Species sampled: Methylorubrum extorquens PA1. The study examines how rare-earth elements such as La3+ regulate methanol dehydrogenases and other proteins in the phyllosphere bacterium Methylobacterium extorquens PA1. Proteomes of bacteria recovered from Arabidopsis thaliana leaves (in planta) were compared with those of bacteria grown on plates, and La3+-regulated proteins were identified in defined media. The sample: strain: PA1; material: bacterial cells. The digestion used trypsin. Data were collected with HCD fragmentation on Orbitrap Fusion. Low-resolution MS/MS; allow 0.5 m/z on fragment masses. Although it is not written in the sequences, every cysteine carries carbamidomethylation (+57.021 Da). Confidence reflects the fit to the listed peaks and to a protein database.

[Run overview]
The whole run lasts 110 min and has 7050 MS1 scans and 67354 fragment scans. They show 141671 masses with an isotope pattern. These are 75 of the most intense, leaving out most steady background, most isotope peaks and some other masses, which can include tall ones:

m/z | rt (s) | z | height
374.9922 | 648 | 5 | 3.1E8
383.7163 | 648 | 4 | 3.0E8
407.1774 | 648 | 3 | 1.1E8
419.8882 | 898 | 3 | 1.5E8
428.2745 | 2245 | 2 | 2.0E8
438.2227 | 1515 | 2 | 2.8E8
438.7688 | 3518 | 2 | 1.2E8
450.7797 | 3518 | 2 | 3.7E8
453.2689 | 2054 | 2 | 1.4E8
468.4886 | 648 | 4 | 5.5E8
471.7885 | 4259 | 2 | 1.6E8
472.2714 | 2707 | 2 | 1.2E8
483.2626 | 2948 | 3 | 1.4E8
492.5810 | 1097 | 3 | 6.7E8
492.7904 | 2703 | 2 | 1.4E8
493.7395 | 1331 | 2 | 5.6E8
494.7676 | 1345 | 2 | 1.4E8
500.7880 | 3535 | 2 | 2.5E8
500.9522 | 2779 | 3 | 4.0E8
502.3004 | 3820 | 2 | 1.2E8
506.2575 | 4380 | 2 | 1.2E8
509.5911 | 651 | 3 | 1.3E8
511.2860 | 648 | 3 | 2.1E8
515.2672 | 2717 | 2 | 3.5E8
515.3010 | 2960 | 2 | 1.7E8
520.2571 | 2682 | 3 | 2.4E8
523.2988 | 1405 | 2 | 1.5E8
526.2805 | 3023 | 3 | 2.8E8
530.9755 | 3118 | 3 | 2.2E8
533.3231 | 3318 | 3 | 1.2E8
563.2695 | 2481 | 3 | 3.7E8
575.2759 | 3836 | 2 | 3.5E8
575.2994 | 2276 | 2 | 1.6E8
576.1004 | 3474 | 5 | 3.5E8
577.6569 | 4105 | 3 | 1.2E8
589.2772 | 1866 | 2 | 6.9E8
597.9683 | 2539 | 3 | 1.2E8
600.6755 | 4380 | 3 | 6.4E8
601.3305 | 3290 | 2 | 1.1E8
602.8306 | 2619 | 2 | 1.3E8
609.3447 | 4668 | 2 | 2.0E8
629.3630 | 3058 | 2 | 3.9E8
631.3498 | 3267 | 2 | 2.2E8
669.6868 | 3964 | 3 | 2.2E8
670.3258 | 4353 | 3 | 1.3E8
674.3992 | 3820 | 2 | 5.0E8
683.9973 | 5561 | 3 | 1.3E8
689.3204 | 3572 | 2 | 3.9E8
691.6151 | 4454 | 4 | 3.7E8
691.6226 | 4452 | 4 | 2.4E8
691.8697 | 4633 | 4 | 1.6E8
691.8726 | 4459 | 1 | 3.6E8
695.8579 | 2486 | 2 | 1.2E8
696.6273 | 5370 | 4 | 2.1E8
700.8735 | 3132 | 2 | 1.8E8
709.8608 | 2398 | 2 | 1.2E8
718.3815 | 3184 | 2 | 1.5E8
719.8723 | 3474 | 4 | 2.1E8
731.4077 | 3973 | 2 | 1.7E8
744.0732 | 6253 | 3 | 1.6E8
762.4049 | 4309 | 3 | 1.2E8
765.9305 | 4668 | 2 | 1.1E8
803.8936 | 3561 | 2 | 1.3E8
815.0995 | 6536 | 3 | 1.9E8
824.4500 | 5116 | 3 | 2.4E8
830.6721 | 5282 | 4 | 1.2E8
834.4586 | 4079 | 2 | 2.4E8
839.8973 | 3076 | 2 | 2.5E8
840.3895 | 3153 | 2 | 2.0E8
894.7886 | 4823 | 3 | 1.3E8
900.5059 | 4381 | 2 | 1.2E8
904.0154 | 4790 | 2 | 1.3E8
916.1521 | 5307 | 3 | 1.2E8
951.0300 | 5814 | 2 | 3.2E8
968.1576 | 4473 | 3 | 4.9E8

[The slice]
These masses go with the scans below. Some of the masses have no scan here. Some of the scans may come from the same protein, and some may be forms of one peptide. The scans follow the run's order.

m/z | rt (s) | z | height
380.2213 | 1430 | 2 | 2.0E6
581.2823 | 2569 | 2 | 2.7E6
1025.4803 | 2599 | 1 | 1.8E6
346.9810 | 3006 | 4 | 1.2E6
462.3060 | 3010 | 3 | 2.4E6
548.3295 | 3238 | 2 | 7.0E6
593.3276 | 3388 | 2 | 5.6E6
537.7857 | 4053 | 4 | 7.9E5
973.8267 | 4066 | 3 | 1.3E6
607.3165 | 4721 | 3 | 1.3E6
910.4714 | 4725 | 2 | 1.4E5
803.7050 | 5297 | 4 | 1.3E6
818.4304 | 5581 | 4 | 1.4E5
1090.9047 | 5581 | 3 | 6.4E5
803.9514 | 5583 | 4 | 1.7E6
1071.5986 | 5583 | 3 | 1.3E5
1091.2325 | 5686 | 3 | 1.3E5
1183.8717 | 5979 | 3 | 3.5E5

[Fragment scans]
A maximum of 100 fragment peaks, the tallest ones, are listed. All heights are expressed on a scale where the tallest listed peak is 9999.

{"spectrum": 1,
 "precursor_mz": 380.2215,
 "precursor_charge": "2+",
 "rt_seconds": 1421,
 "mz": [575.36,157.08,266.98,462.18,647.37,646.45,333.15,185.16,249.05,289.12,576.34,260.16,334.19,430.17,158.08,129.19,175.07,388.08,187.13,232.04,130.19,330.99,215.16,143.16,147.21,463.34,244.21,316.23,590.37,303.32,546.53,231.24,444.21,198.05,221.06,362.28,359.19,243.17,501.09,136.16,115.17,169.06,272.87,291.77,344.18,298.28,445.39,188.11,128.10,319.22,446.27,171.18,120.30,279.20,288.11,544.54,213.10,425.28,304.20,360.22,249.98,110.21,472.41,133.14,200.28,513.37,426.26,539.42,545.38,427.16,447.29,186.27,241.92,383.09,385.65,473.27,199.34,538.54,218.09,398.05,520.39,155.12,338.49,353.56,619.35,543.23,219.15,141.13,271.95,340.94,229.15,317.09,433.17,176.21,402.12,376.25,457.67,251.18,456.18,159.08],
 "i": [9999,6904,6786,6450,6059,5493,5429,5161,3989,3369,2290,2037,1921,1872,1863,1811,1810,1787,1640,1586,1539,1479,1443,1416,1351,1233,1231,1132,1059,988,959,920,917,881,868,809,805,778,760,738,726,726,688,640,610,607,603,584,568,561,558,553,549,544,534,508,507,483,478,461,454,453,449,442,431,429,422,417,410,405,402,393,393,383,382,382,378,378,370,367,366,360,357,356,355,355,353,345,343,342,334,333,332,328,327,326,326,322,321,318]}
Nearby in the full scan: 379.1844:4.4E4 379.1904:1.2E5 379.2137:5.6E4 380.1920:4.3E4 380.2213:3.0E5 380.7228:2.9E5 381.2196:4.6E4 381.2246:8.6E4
What it could be:
#1 IAIETGR (almost certain)
From: Phosphoribosylformylglycinamidine cyclo-ligase (purM, A0AAX3WL74, Methylorubrum extorquens)
Fragment ions: a2 or y1-H2O (157.08), y1 (175.07), b2 (185.16), y2-NH3 (215.16), y2 (232.04), b3 (298.28), y3 (333.15), y4-H2O (444.21), y4 (462.18), y4 isotope (463.34), y5 (575.36), y5 isotope (576.34), y6 (646.45)

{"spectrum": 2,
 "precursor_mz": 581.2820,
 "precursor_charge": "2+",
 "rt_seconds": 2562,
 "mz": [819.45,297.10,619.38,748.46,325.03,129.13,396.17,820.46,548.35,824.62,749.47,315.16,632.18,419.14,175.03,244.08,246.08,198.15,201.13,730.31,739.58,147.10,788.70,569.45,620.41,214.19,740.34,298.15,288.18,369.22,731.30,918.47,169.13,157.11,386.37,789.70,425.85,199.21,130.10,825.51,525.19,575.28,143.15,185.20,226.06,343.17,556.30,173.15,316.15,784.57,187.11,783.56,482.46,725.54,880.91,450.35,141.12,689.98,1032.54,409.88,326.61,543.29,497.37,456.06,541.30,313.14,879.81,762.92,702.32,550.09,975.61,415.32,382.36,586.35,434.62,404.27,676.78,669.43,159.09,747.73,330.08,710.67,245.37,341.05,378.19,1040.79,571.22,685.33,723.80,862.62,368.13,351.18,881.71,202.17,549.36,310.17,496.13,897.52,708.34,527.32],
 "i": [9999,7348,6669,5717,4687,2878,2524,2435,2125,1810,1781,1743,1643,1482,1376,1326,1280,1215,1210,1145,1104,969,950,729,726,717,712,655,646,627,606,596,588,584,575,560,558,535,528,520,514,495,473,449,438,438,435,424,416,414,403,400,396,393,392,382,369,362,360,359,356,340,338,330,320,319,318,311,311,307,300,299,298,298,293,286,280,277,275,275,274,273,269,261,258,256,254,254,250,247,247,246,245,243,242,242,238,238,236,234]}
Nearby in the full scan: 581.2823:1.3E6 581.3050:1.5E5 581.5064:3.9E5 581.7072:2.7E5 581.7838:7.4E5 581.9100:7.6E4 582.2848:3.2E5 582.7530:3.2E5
What it could be:
#1 EGGVAEAEMLR (almost certain)
From: Phosphoribosylformylglycinamidine cyclo-ligase (purM, A0AAX3WL74, Methylorubrum extorquens)
Fragment ions: y1-H2O (157.11), a2 (159.09), b2-H2O (169.13), y1 (175.03), b2 (187.11), b3-H2O (226.06), b3 (244.08), y2 (288.18), a4 (315.16), b4 (343.17), b5-H2O (396.17), y3 (419.14), b6-H2O (525.19), b6 (543.29), y4 (548.35), y4 isotope (549.36), y5 (619.38), y5 isotope (620.41), y6-H2O (730.31), y6 (748.46), y6 isotope (749.47), y7 (819.45), y7 isotope (820.46), y8 (918.47), y9 (975.61), y10 (1032.54)

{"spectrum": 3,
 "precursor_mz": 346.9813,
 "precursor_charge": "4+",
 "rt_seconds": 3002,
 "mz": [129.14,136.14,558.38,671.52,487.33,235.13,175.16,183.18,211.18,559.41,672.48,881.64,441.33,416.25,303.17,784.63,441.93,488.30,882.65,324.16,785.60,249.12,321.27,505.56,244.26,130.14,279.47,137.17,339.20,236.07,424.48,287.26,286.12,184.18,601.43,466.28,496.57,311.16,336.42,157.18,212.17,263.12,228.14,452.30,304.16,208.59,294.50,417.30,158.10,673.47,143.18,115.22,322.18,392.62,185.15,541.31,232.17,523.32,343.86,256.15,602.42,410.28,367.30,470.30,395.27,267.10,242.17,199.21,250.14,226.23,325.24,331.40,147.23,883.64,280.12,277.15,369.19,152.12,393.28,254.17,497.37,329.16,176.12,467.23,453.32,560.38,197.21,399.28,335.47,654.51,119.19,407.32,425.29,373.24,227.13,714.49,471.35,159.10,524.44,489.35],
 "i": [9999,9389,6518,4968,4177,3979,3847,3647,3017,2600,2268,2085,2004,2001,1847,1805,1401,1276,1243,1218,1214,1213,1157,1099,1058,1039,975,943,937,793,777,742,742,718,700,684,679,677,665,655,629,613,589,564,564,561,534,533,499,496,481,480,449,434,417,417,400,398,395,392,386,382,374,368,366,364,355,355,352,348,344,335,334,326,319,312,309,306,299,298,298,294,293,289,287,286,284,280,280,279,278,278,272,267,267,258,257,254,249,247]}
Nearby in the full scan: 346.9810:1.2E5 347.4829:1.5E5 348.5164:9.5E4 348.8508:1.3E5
What it could be:
#1 IYVKPLLAALKR (almost certain)
From: Phosphoribosylformylglycinamidine cyclo-ligase (purM, A0AAX3WL74, Methylorubrum extorquens)
Fragment ions: imm. Y (136.14), y1 (175.16), y4++ (244.26), a2 (249.12), b2 (277.15), y2 (303.17), y3 (416.25), y3 isotope (417.30), y4 (487.33), y4 isotope (488.30), y9++ (505.56), y5 (558.38), y5 isotope (559.41), b5 (601.43), y6 (671.52), y6 isotope (672.48), b6 (714.49), y7 (784.63), y8 (881.64), y8 isotope (882.65)

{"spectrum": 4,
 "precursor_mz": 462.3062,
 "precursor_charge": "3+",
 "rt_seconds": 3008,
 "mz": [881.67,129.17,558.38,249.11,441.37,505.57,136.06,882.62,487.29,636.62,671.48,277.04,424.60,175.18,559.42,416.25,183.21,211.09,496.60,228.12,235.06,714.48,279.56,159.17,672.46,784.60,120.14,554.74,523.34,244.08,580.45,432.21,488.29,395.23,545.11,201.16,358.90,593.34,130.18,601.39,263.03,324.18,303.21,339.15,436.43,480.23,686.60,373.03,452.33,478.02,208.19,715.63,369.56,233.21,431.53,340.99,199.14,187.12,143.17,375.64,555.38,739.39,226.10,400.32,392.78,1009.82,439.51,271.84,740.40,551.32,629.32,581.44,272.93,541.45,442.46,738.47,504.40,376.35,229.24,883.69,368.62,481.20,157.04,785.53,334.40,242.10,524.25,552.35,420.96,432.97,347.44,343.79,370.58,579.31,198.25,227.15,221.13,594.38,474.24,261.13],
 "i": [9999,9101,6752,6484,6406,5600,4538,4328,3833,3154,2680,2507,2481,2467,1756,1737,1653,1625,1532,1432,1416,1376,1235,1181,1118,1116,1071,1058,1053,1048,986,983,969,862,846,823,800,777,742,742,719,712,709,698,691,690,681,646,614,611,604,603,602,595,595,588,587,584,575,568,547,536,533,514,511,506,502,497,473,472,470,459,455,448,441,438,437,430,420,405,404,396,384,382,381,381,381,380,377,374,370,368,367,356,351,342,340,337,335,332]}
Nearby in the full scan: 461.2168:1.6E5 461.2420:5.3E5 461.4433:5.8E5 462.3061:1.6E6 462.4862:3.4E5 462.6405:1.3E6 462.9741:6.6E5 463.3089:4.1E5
Same neutral mass as scan 3, in a different charge state and at about the same time. Shared peaks include scan 3's y2, y3, y4, y5, y6, y7, y8 and y9++.
What it could be:
#1 IYVKPLLAALKR (almost certain)
From: Phosphoribosylformylglycinamidine cyclo-ligase (purM, A0AAX3WL74, Methylorubrum extorquens)
Fragment ions: imm. Y (136.06), y1 (175.18), a2 (249.11), b2 (277.04), y2 (303.21), b3 (376.35), y3 (416.25), y8++ (441.37), y4 (487.29), y4 isotope (488.29), b4 (504.40), y9++ (505.57), y10++ (554.74), y5 (558.38), y5 isotope (559.42), b5 (601.39), y11++ (636.62), y6 (671.48), y6 isotope (672.46), b6 (714.48), b6 isotope (715.63), y7 (784.60), y7 isotope (785.53), y8 (881.67), y8 isotope (882.62), y9 (1009.82)

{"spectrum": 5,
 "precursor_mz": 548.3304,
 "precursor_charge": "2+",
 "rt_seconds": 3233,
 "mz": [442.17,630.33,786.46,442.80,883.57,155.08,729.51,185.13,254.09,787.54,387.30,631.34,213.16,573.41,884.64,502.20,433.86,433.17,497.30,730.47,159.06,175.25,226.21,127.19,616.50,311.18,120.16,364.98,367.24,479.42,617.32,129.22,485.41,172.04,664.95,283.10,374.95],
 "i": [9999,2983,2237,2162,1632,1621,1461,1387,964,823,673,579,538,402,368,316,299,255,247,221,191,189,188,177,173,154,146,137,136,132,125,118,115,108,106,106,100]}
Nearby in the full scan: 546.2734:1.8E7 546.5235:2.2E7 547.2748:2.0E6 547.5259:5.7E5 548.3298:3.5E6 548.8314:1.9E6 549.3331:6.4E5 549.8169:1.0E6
What it could be:
#1 LVPGVGADIVR (almost certain)
From: Phosphoribosylformylglycinamidine cyclo-ligase (purM, A0AAX3WL74, Methylorubrum extorquens)
Fragment ions: a2 (185.13), b2 (213.16), y3 (387.30), y9++ (442.17), y4 (502.20), y5 (573.41), y6 (630.33), y6 isotope (631.34), y7 (729.51), y7 isotope (730.47), y8 (786.46), y8 isotope (787.54), y9 (883.57), y9 isotope (884.64)

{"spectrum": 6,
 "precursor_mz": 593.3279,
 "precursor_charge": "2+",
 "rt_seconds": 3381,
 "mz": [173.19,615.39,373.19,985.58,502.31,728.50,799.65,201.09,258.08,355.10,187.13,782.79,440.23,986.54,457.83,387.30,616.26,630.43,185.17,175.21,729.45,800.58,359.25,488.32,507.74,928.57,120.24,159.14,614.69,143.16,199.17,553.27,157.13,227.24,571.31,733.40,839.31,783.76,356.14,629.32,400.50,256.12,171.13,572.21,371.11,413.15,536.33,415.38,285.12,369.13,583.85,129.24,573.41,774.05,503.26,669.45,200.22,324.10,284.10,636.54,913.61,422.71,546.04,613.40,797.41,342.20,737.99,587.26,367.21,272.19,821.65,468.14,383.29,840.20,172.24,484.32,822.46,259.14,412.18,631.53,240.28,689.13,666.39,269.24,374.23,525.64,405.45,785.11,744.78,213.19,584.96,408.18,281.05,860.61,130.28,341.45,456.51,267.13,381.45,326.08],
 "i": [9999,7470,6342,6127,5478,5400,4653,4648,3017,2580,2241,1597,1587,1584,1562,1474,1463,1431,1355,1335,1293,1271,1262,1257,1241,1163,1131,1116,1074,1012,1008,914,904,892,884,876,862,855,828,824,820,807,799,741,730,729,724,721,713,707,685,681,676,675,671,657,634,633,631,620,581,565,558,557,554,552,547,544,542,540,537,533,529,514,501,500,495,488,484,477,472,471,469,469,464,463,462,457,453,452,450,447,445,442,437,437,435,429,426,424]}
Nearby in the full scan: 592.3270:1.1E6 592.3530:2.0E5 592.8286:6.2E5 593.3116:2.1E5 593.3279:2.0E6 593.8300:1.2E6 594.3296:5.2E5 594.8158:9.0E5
What it could be:
#1 SLGEALLEPTR (almost certain)
From: Phosphoribosylformylglycinamidine cyclo-ligase (purM, A0AAX3WL74, Methylorubrum extorquens)
Fragment ions: y1-H2O (157.13), a2 (173.19), y1 (175.21), b2 (201.09), b3-H2O (240.28), b3 (258.08), a4 (359.25), b4-H2O (369.13), y3 (373.19), y3 isotope (374.23), b4 (387.30), y7++ (400.50), b5-H2O (440.23), y4 (502.31), y4 isotope (503.26), b6-H2O (553.27), b6 (571.31), y5 (615.39), y5 isotope (616.26), b7-H2O (666.39), y6 (728.50), y6 isotope (729.45), y7 (799.65), y7 isotope (800.58), y8 (928.57), y9 (985.58), y9 isotope (986.54)

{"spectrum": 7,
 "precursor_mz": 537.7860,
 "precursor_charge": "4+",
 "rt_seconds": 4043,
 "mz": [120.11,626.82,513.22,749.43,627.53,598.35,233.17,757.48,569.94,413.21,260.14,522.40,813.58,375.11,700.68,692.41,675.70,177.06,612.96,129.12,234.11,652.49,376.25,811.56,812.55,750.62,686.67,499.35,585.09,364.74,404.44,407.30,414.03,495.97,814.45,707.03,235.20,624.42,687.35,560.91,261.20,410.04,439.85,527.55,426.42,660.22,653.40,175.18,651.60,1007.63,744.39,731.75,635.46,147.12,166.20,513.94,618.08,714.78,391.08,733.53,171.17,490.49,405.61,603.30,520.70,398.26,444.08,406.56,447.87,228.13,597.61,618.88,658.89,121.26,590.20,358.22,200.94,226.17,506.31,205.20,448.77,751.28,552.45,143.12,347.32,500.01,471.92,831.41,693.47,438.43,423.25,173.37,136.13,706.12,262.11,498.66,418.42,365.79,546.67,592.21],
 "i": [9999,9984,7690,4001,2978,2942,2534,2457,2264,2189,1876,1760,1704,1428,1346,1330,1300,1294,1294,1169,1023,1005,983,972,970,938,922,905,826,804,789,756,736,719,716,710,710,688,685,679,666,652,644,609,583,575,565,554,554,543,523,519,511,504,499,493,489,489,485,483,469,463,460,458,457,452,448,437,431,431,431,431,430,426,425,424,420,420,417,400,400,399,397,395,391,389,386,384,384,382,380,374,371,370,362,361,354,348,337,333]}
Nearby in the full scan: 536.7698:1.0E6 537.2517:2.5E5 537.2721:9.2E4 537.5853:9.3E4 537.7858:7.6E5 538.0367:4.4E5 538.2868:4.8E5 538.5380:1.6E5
What it could be:
#1 ATRRPGADAEIGGFGGLFDLK (almost certain)
From: Phosphoribosylformylglycinamidine cyclo-ligase (purM, A0AAX3WL74, Methylorubrum extorquens)
Fragment ions: imm. F (120.11), y1-H2O (129.12), y1 (147.12), y2 (260.14), y3 (375.11), b8++ (413.21), b10++ (513.22), y4 (522.40), b11++ (569.94), b12++ (598.35), y12++ or b13++ (626.82), y5 (635.46), y6 (692.41), b14++ (700.68), y7 (749.43), y7 isotope (750.62), b16++ (757.48)

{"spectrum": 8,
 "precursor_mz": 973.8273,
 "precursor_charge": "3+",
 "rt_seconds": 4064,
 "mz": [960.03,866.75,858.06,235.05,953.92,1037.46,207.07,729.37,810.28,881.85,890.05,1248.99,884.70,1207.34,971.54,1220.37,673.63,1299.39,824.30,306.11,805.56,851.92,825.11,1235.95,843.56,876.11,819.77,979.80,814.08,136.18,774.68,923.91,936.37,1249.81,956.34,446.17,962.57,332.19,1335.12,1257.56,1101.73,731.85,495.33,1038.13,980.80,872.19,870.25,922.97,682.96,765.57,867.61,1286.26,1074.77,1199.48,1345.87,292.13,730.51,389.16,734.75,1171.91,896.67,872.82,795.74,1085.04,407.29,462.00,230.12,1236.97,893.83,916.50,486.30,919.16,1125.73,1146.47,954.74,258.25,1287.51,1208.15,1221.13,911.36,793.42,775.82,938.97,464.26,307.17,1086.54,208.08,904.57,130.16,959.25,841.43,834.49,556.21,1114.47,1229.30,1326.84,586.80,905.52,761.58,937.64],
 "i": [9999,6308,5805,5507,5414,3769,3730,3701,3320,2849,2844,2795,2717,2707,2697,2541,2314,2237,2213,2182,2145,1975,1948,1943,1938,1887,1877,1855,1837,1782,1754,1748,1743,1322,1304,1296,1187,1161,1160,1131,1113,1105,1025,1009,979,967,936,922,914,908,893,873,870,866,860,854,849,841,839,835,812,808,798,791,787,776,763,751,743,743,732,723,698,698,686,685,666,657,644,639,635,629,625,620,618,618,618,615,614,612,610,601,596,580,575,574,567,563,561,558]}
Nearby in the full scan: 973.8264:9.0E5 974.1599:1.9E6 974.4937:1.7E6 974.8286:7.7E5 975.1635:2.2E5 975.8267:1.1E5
What it could be: no confident match

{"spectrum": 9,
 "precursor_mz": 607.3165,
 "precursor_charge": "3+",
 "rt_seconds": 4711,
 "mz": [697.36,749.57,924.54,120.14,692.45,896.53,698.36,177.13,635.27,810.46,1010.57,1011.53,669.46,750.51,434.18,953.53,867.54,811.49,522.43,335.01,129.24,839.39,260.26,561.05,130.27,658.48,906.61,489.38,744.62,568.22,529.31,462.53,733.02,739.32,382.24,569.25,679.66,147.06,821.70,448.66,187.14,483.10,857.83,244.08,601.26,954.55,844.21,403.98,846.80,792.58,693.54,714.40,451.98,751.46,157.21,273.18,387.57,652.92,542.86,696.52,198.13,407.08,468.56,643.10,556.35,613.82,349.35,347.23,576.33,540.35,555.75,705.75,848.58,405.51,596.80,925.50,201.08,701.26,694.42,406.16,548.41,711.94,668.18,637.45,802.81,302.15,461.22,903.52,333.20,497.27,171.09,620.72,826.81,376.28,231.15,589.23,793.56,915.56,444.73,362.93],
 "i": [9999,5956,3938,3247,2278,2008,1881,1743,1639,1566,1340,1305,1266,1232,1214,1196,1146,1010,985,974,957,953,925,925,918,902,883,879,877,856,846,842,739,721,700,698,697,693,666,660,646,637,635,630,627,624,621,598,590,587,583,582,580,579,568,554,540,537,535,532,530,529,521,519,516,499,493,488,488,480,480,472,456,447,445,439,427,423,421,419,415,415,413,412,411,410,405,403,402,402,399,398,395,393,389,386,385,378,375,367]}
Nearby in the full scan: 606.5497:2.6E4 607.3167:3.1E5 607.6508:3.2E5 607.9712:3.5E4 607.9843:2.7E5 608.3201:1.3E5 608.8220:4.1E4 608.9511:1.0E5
Compared with scan 7, this peptide measures about 328.19 Da lighter. Shared peaks include scan 7's y1, y2, y4, y6 and y7. Moved by the same mass, divided by the ion's charge: that scan's b12++ to 434.18 (b9++ here).
What it could be:
#1 RPGADAEIGGFGGLFDLK (almost certain)
From: Phosphoribosylformylglycinamidine cyclo-ligase (purM, A0AAX3WL74, Methylorubrum extorquens)
Fragment ions: imm. F (120.14), a1 or y1-H2O (129.24), y1 (147.06), y2 (260.26), b4 (382.24), b9++ (434.18), b5 (497.27), y4 (522.43), b6 (568.22), y6 (692.45), y6 isotope (693.54), b7 (697.36), b7 isotope (698.36), y7 (749.57), y7 isotope (750.51), b8 (810.46), b8 isotope (811.49), b9 (867.54), y8 (896.53), b10 (924.54), b10 isotope (925.50), y9 (953.53), y9 isotope (954.55), y10 (1010.57)

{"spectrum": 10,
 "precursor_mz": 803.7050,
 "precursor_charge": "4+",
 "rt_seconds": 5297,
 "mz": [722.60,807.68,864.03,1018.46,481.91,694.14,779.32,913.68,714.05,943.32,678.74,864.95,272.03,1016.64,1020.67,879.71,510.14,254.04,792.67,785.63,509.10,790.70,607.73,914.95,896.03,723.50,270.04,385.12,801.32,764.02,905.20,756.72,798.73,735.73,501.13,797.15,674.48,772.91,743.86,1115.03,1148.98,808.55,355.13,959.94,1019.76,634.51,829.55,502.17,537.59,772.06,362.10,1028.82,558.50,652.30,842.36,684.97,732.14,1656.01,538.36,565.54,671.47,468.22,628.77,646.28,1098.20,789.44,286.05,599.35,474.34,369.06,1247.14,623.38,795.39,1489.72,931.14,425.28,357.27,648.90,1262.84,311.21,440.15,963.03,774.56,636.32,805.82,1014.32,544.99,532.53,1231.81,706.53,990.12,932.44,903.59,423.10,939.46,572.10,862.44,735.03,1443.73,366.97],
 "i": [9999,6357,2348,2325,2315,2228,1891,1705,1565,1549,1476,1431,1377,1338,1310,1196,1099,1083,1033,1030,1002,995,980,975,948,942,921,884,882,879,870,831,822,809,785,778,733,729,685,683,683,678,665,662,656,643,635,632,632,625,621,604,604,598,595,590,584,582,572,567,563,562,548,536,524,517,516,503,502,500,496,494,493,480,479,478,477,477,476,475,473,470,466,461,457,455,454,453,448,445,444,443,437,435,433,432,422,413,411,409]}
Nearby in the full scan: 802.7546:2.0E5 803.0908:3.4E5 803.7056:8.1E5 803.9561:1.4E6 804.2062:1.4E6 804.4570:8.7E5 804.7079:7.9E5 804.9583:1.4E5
What it could be:
#1 GTLLPRPGILPGDVVLGLPSSGVHSNGFSLVR (almost certain)
From: Phosphoribosylformylglycinamidine cyclo-ligase (purM, A0AAX3WL74, Methylorubrum extorquens)
Fragment ions: y4 (474.34), y9++ (509.10), b10++ (510.14), y6 (678.74), b14++ or y21-H2O+++ (694.14), y14++ (722.60), b7 (735.73), y15++ (779.32), y7 or b8 (792.67), y16-H2O++ (798.73), y17++ (864.03), y8 (879.71), y18++ (913.68), y9 (1016.64), y20++ or b21++ (1020.67), y14 (1443.73), b17 (1656.01)

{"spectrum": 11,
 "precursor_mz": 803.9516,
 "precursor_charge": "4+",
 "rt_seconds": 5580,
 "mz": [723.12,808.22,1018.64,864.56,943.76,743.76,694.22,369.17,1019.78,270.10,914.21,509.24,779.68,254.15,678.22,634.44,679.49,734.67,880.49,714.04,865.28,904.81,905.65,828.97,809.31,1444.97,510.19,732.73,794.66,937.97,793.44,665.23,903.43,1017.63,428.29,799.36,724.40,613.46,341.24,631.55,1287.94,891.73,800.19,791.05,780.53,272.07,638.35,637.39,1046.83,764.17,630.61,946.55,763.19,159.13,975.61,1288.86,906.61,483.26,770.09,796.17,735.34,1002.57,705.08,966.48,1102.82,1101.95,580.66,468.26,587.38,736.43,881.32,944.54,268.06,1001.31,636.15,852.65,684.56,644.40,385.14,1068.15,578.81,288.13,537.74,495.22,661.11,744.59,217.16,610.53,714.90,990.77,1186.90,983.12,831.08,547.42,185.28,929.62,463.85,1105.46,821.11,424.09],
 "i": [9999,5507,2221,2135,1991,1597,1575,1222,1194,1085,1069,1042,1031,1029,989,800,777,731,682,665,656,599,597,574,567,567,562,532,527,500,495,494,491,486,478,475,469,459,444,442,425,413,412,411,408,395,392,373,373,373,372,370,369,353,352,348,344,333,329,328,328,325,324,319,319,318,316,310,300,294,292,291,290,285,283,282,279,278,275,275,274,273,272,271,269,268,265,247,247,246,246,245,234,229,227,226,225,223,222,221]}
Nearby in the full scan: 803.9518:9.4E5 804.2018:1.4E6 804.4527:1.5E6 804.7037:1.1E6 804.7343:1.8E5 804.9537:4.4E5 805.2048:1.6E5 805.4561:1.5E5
Relative to scan 10, the neutral mass is about 0.99 Da heavier. Shared peaks include that scan's b7, y9++ and y15++.
What it could be:
#1 GTLLPRPGILPGDVVLGLPSSGVHSN(deam)GFSLVR (highly likely)
From: Phosphoribosylformylglycinamidine cyclo-ligase (purM, A0AAX3WL74, Methylorubrum extorquens)
Fragment ions: b2 (159.13), b3-H2O (254.15), b3 (272.07), y3-H2O (369.17), b4 (385.14), y9++ (509.24), b6 (638.35), y6 (678.22), b14++ or y21-H2O+++ (694.22), y14++ (723.12), b7 (735.34), b15++ (743.76), y15++ (779.68), y7 (793.44), y16++ (808.22), y17++ (864.56), y8 (880.49), y8 isotope (881.32), y18++ (914.21), y28+++ (943.76), y9 (1017.63), b10 (1018.64), b10 isotope (1019.78)

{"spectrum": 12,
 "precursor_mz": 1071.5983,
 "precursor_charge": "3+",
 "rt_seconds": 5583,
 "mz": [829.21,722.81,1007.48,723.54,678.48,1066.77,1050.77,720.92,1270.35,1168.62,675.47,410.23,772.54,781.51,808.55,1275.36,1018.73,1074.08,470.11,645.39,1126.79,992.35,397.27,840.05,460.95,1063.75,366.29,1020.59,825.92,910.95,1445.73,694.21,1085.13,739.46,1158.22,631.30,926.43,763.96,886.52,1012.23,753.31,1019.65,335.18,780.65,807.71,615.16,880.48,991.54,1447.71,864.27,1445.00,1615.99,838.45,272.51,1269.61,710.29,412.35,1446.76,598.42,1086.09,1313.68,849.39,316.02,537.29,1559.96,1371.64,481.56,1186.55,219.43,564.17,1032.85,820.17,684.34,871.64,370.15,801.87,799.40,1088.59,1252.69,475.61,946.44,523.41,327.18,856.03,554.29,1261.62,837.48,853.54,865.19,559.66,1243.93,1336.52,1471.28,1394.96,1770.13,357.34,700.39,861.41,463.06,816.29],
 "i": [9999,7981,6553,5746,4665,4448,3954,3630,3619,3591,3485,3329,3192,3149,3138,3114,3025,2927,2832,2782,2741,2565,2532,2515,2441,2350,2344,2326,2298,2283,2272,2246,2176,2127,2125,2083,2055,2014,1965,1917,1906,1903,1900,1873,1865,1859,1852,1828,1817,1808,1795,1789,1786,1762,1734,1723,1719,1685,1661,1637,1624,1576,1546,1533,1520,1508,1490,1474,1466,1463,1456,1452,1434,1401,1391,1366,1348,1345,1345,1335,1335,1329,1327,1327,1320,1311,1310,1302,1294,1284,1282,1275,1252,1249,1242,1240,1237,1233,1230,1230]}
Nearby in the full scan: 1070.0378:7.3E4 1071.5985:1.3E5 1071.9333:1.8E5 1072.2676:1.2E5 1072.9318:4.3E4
What it could be: not identified

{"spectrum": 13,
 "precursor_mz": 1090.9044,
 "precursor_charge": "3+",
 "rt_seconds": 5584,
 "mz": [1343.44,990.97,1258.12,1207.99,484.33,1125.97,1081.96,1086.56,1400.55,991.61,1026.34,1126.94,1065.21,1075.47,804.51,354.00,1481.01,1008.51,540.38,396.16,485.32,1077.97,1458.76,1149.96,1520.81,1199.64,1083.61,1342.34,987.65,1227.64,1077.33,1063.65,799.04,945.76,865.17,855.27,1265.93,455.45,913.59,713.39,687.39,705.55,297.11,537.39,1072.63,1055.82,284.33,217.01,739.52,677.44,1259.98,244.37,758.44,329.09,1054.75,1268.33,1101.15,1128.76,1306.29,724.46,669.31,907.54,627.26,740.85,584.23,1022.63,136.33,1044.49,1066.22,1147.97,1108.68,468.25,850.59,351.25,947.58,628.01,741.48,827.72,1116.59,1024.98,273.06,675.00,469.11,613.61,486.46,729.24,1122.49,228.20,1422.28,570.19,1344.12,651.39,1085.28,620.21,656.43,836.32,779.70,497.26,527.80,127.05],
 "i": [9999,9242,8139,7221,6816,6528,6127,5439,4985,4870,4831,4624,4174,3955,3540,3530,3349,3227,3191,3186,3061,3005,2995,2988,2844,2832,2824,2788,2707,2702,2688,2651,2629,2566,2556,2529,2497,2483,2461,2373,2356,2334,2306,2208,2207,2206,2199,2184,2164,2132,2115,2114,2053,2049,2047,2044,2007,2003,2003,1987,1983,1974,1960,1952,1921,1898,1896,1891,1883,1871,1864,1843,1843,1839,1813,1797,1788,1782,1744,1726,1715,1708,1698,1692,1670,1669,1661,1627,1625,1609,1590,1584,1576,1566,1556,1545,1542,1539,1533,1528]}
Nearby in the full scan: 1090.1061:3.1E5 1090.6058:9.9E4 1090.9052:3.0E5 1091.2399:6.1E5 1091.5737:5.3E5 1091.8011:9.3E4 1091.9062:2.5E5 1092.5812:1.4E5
What it could be:
#1 TAQDGNGLTYAQAGVDIDAGNALVETIKPLVR (highly likely)
From: Phosphoribosylformylglycinamidine cyclo-ligase (purM, A0AAX3WL74, Methylorubrum extorquens)
Fragment ions: a3 (273.06), y4 (484.33), b6-NH3 (570.19), b7-NH3 (627.26), y13++ (705.55), y16++ (855.27), y19++ or y29+++ (990.97), y20++ (1026.34), y9 (1054.75), b11-NH3 (1075.47), p-H2O+++ (1085.28), y22++ (1125.97), y24++ (1258.12), y14 (1481.01)

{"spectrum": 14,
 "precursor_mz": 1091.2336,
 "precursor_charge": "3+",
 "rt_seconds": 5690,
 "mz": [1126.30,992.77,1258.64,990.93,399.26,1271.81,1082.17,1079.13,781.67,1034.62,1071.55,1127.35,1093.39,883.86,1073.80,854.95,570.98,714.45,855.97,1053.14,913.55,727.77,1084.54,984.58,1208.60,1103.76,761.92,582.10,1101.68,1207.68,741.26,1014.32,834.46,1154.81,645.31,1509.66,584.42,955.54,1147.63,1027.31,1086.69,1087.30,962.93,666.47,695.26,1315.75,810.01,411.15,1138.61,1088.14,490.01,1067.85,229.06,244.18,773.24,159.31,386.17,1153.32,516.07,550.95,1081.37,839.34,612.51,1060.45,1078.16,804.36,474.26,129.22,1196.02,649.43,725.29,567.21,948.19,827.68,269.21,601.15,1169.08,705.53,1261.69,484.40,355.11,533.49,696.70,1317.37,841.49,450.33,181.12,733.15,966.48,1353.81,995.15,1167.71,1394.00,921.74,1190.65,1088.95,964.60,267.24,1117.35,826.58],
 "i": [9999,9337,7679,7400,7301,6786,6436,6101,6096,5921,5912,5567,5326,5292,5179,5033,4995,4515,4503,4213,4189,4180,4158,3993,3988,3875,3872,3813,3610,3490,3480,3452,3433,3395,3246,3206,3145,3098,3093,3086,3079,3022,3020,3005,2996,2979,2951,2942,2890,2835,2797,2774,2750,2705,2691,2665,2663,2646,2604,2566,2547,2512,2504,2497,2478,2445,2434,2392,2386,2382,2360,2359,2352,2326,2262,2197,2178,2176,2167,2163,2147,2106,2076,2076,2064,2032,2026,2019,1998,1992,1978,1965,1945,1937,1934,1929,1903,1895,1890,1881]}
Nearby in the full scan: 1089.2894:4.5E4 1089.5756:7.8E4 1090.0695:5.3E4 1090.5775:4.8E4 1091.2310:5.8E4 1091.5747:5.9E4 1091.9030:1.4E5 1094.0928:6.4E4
What it could be:
#1 TAQDGN(deam)GLTYAQAGVDIDAGNALVETIKPLVR (less likely)
#2 TAQDGNGLTYAQAGVDIDAGN(deam)ALVETIKPLVR (less likely)
#3 TAQ(deam)DGNGLTYAQAGVDIDAGNALVETIKPLVR (less likely)
#4 TAQDGNGLTYAQ(deam)AGVDIDAGNALVETIKPLVR (less likely)
From: Phosphoribosylformylglycinamidine cyclo-ligase (purM, A0AAX3WL74, Methylorubrum extorquens)
Fragment ions, assuming the first: y4 (484.40), y10++ (584.42), y5 (612.51), b7 (645.31), y13++ (705.53), y6 or b15++ (725.29), y7 (826.58), y16++ (854.95), y8 (955.54), y19++ (990.93), b22++ (1053.14), b11 (1093.39), y10 (1167.71)

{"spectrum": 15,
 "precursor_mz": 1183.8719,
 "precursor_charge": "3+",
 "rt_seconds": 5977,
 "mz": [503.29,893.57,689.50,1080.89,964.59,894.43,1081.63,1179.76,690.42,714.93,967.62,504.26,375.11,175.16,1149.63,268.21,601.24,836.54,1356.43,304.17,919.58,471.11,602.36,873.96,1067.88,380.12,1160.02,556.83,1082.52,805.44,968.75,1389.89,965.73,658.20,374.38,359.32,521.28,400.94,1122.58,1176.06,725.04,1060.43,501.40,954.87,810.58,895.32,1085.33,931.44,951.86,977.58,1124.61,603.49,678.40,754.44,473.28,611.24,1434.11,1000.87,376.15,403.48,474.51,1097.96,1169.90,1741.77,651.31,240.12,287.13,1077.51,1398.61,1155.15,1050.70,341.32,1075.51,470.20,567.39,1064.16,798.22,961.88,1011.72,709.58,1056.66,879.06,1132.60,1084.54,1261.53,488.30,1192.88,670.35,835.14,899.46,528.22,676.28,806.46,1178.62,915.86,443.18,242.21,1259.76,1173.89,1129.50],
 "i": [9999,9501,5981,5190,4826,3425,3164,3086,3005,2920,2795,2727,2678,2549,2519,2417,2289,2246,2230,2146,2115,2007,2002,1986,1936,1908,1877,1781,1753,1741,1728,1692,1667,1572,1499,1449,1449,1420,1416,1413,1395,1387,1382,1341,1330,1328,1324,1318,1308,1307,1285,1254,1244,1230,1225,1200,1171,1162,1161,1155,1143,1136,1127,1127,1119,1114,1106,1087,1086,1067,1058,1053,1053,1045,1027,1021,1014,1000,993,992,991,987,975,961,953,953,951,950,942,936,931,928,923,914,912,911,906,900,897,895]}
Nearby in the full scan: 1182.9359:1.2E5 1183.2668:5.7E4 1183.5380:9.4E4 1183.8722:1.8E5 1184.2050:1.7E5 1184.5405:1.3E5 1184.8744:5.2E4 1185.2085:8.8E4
What it could be:
#1 QAGCALIGGETAEMPGLYDGSDYDLAGFSVGAAER via the M+1 peak (highly likely)
From: Phosphoribosylformylglycinamidine cyclo-ligase (purM, A0AAX3WL74, Methylorubrum extorquens)
Fragment ions: y1 (175.16), b3-NH3 (240.12), y2-NH3 (287.13), y2 (304.17), y3 (375.11), b5-H2O (470.20), b5-NH3 (471.11), b5 (488.30), y5 (503.29), y5 isotope (504.26), b6 (601.24), y13++ (678.40), y7 (689.50), y7 isotope (690.42), b8-NH3 (754.44), y8 (836.54), y9 (893.57), y9 isotope (894.43), y10 (964.59), y10 isotope (965.73), y11 (1077.51), y21++ (1080.89), b12 (1129.50), y27++ (1389.89)

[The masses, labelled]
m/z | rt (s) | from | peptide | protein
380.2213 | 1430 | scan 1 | IAIETGR | purM
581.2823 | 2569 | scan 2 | EGGVAEAEMLR | purM
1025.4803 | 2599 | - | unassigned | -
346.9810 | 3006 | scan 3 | IYVKPLLAALKR | purM
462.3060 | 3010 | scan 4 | IYVKPLLAALKR | purM
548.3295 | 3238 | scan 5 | LVPGVGADIVR | purM
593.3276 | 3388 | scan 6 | SLGEALLEPTR | purM
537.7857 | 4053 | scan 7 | ATRRPGADAEIGGFGGLFDLK | purM
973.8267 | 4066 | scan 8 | unassigned | -
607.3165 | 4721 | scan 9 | RPGADAEIGGFGGLFDLK | purM
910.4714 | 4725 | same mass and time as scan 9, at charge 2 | RPGADAEIGGFGGLFDLK | purM
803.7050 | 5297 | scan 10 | GTLLPRPGILPGDVVLGLPSSGVHSNGFSLVR | purM
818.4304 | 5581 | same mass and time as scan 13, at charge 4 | TAQDGNGLTYAQAGVDIDAGNALVETIKPLVR | purM
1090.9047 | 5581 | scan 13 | TAQDGNGLTYAQAGVDIDAGNALVETIKPLVR | purM
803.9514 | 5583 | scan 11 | GTLLPRPGILPGDVVLGLPSSGVHSN(deam)GFSLVR | purM
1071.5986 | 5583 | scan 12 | unassigned | -
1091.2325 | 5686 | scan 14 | TAQDGN(deam)GLTYAQAGVDIDAGNALVETIKPLVR (site uncertain) | purM
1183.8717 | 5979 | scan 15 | QAGCALIGGETAEMPGLYDGSDYDLAGFSVGAAER via the M+1 peak | purM

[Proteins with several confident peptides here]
- Scans 1, 2, 3, 4, 5, 6, 7, 9, 10, 11, 13, 14 and 15: 10 peptides of Phosphoribosylformylglycinamidine cyclo-ligase (purM, A0AAX3WL74, Methylorubrum extorquens). These scans cover residues 2-54, 76-82, 117-127, 135-201, 222-244 and 292-302 of its 355 residues.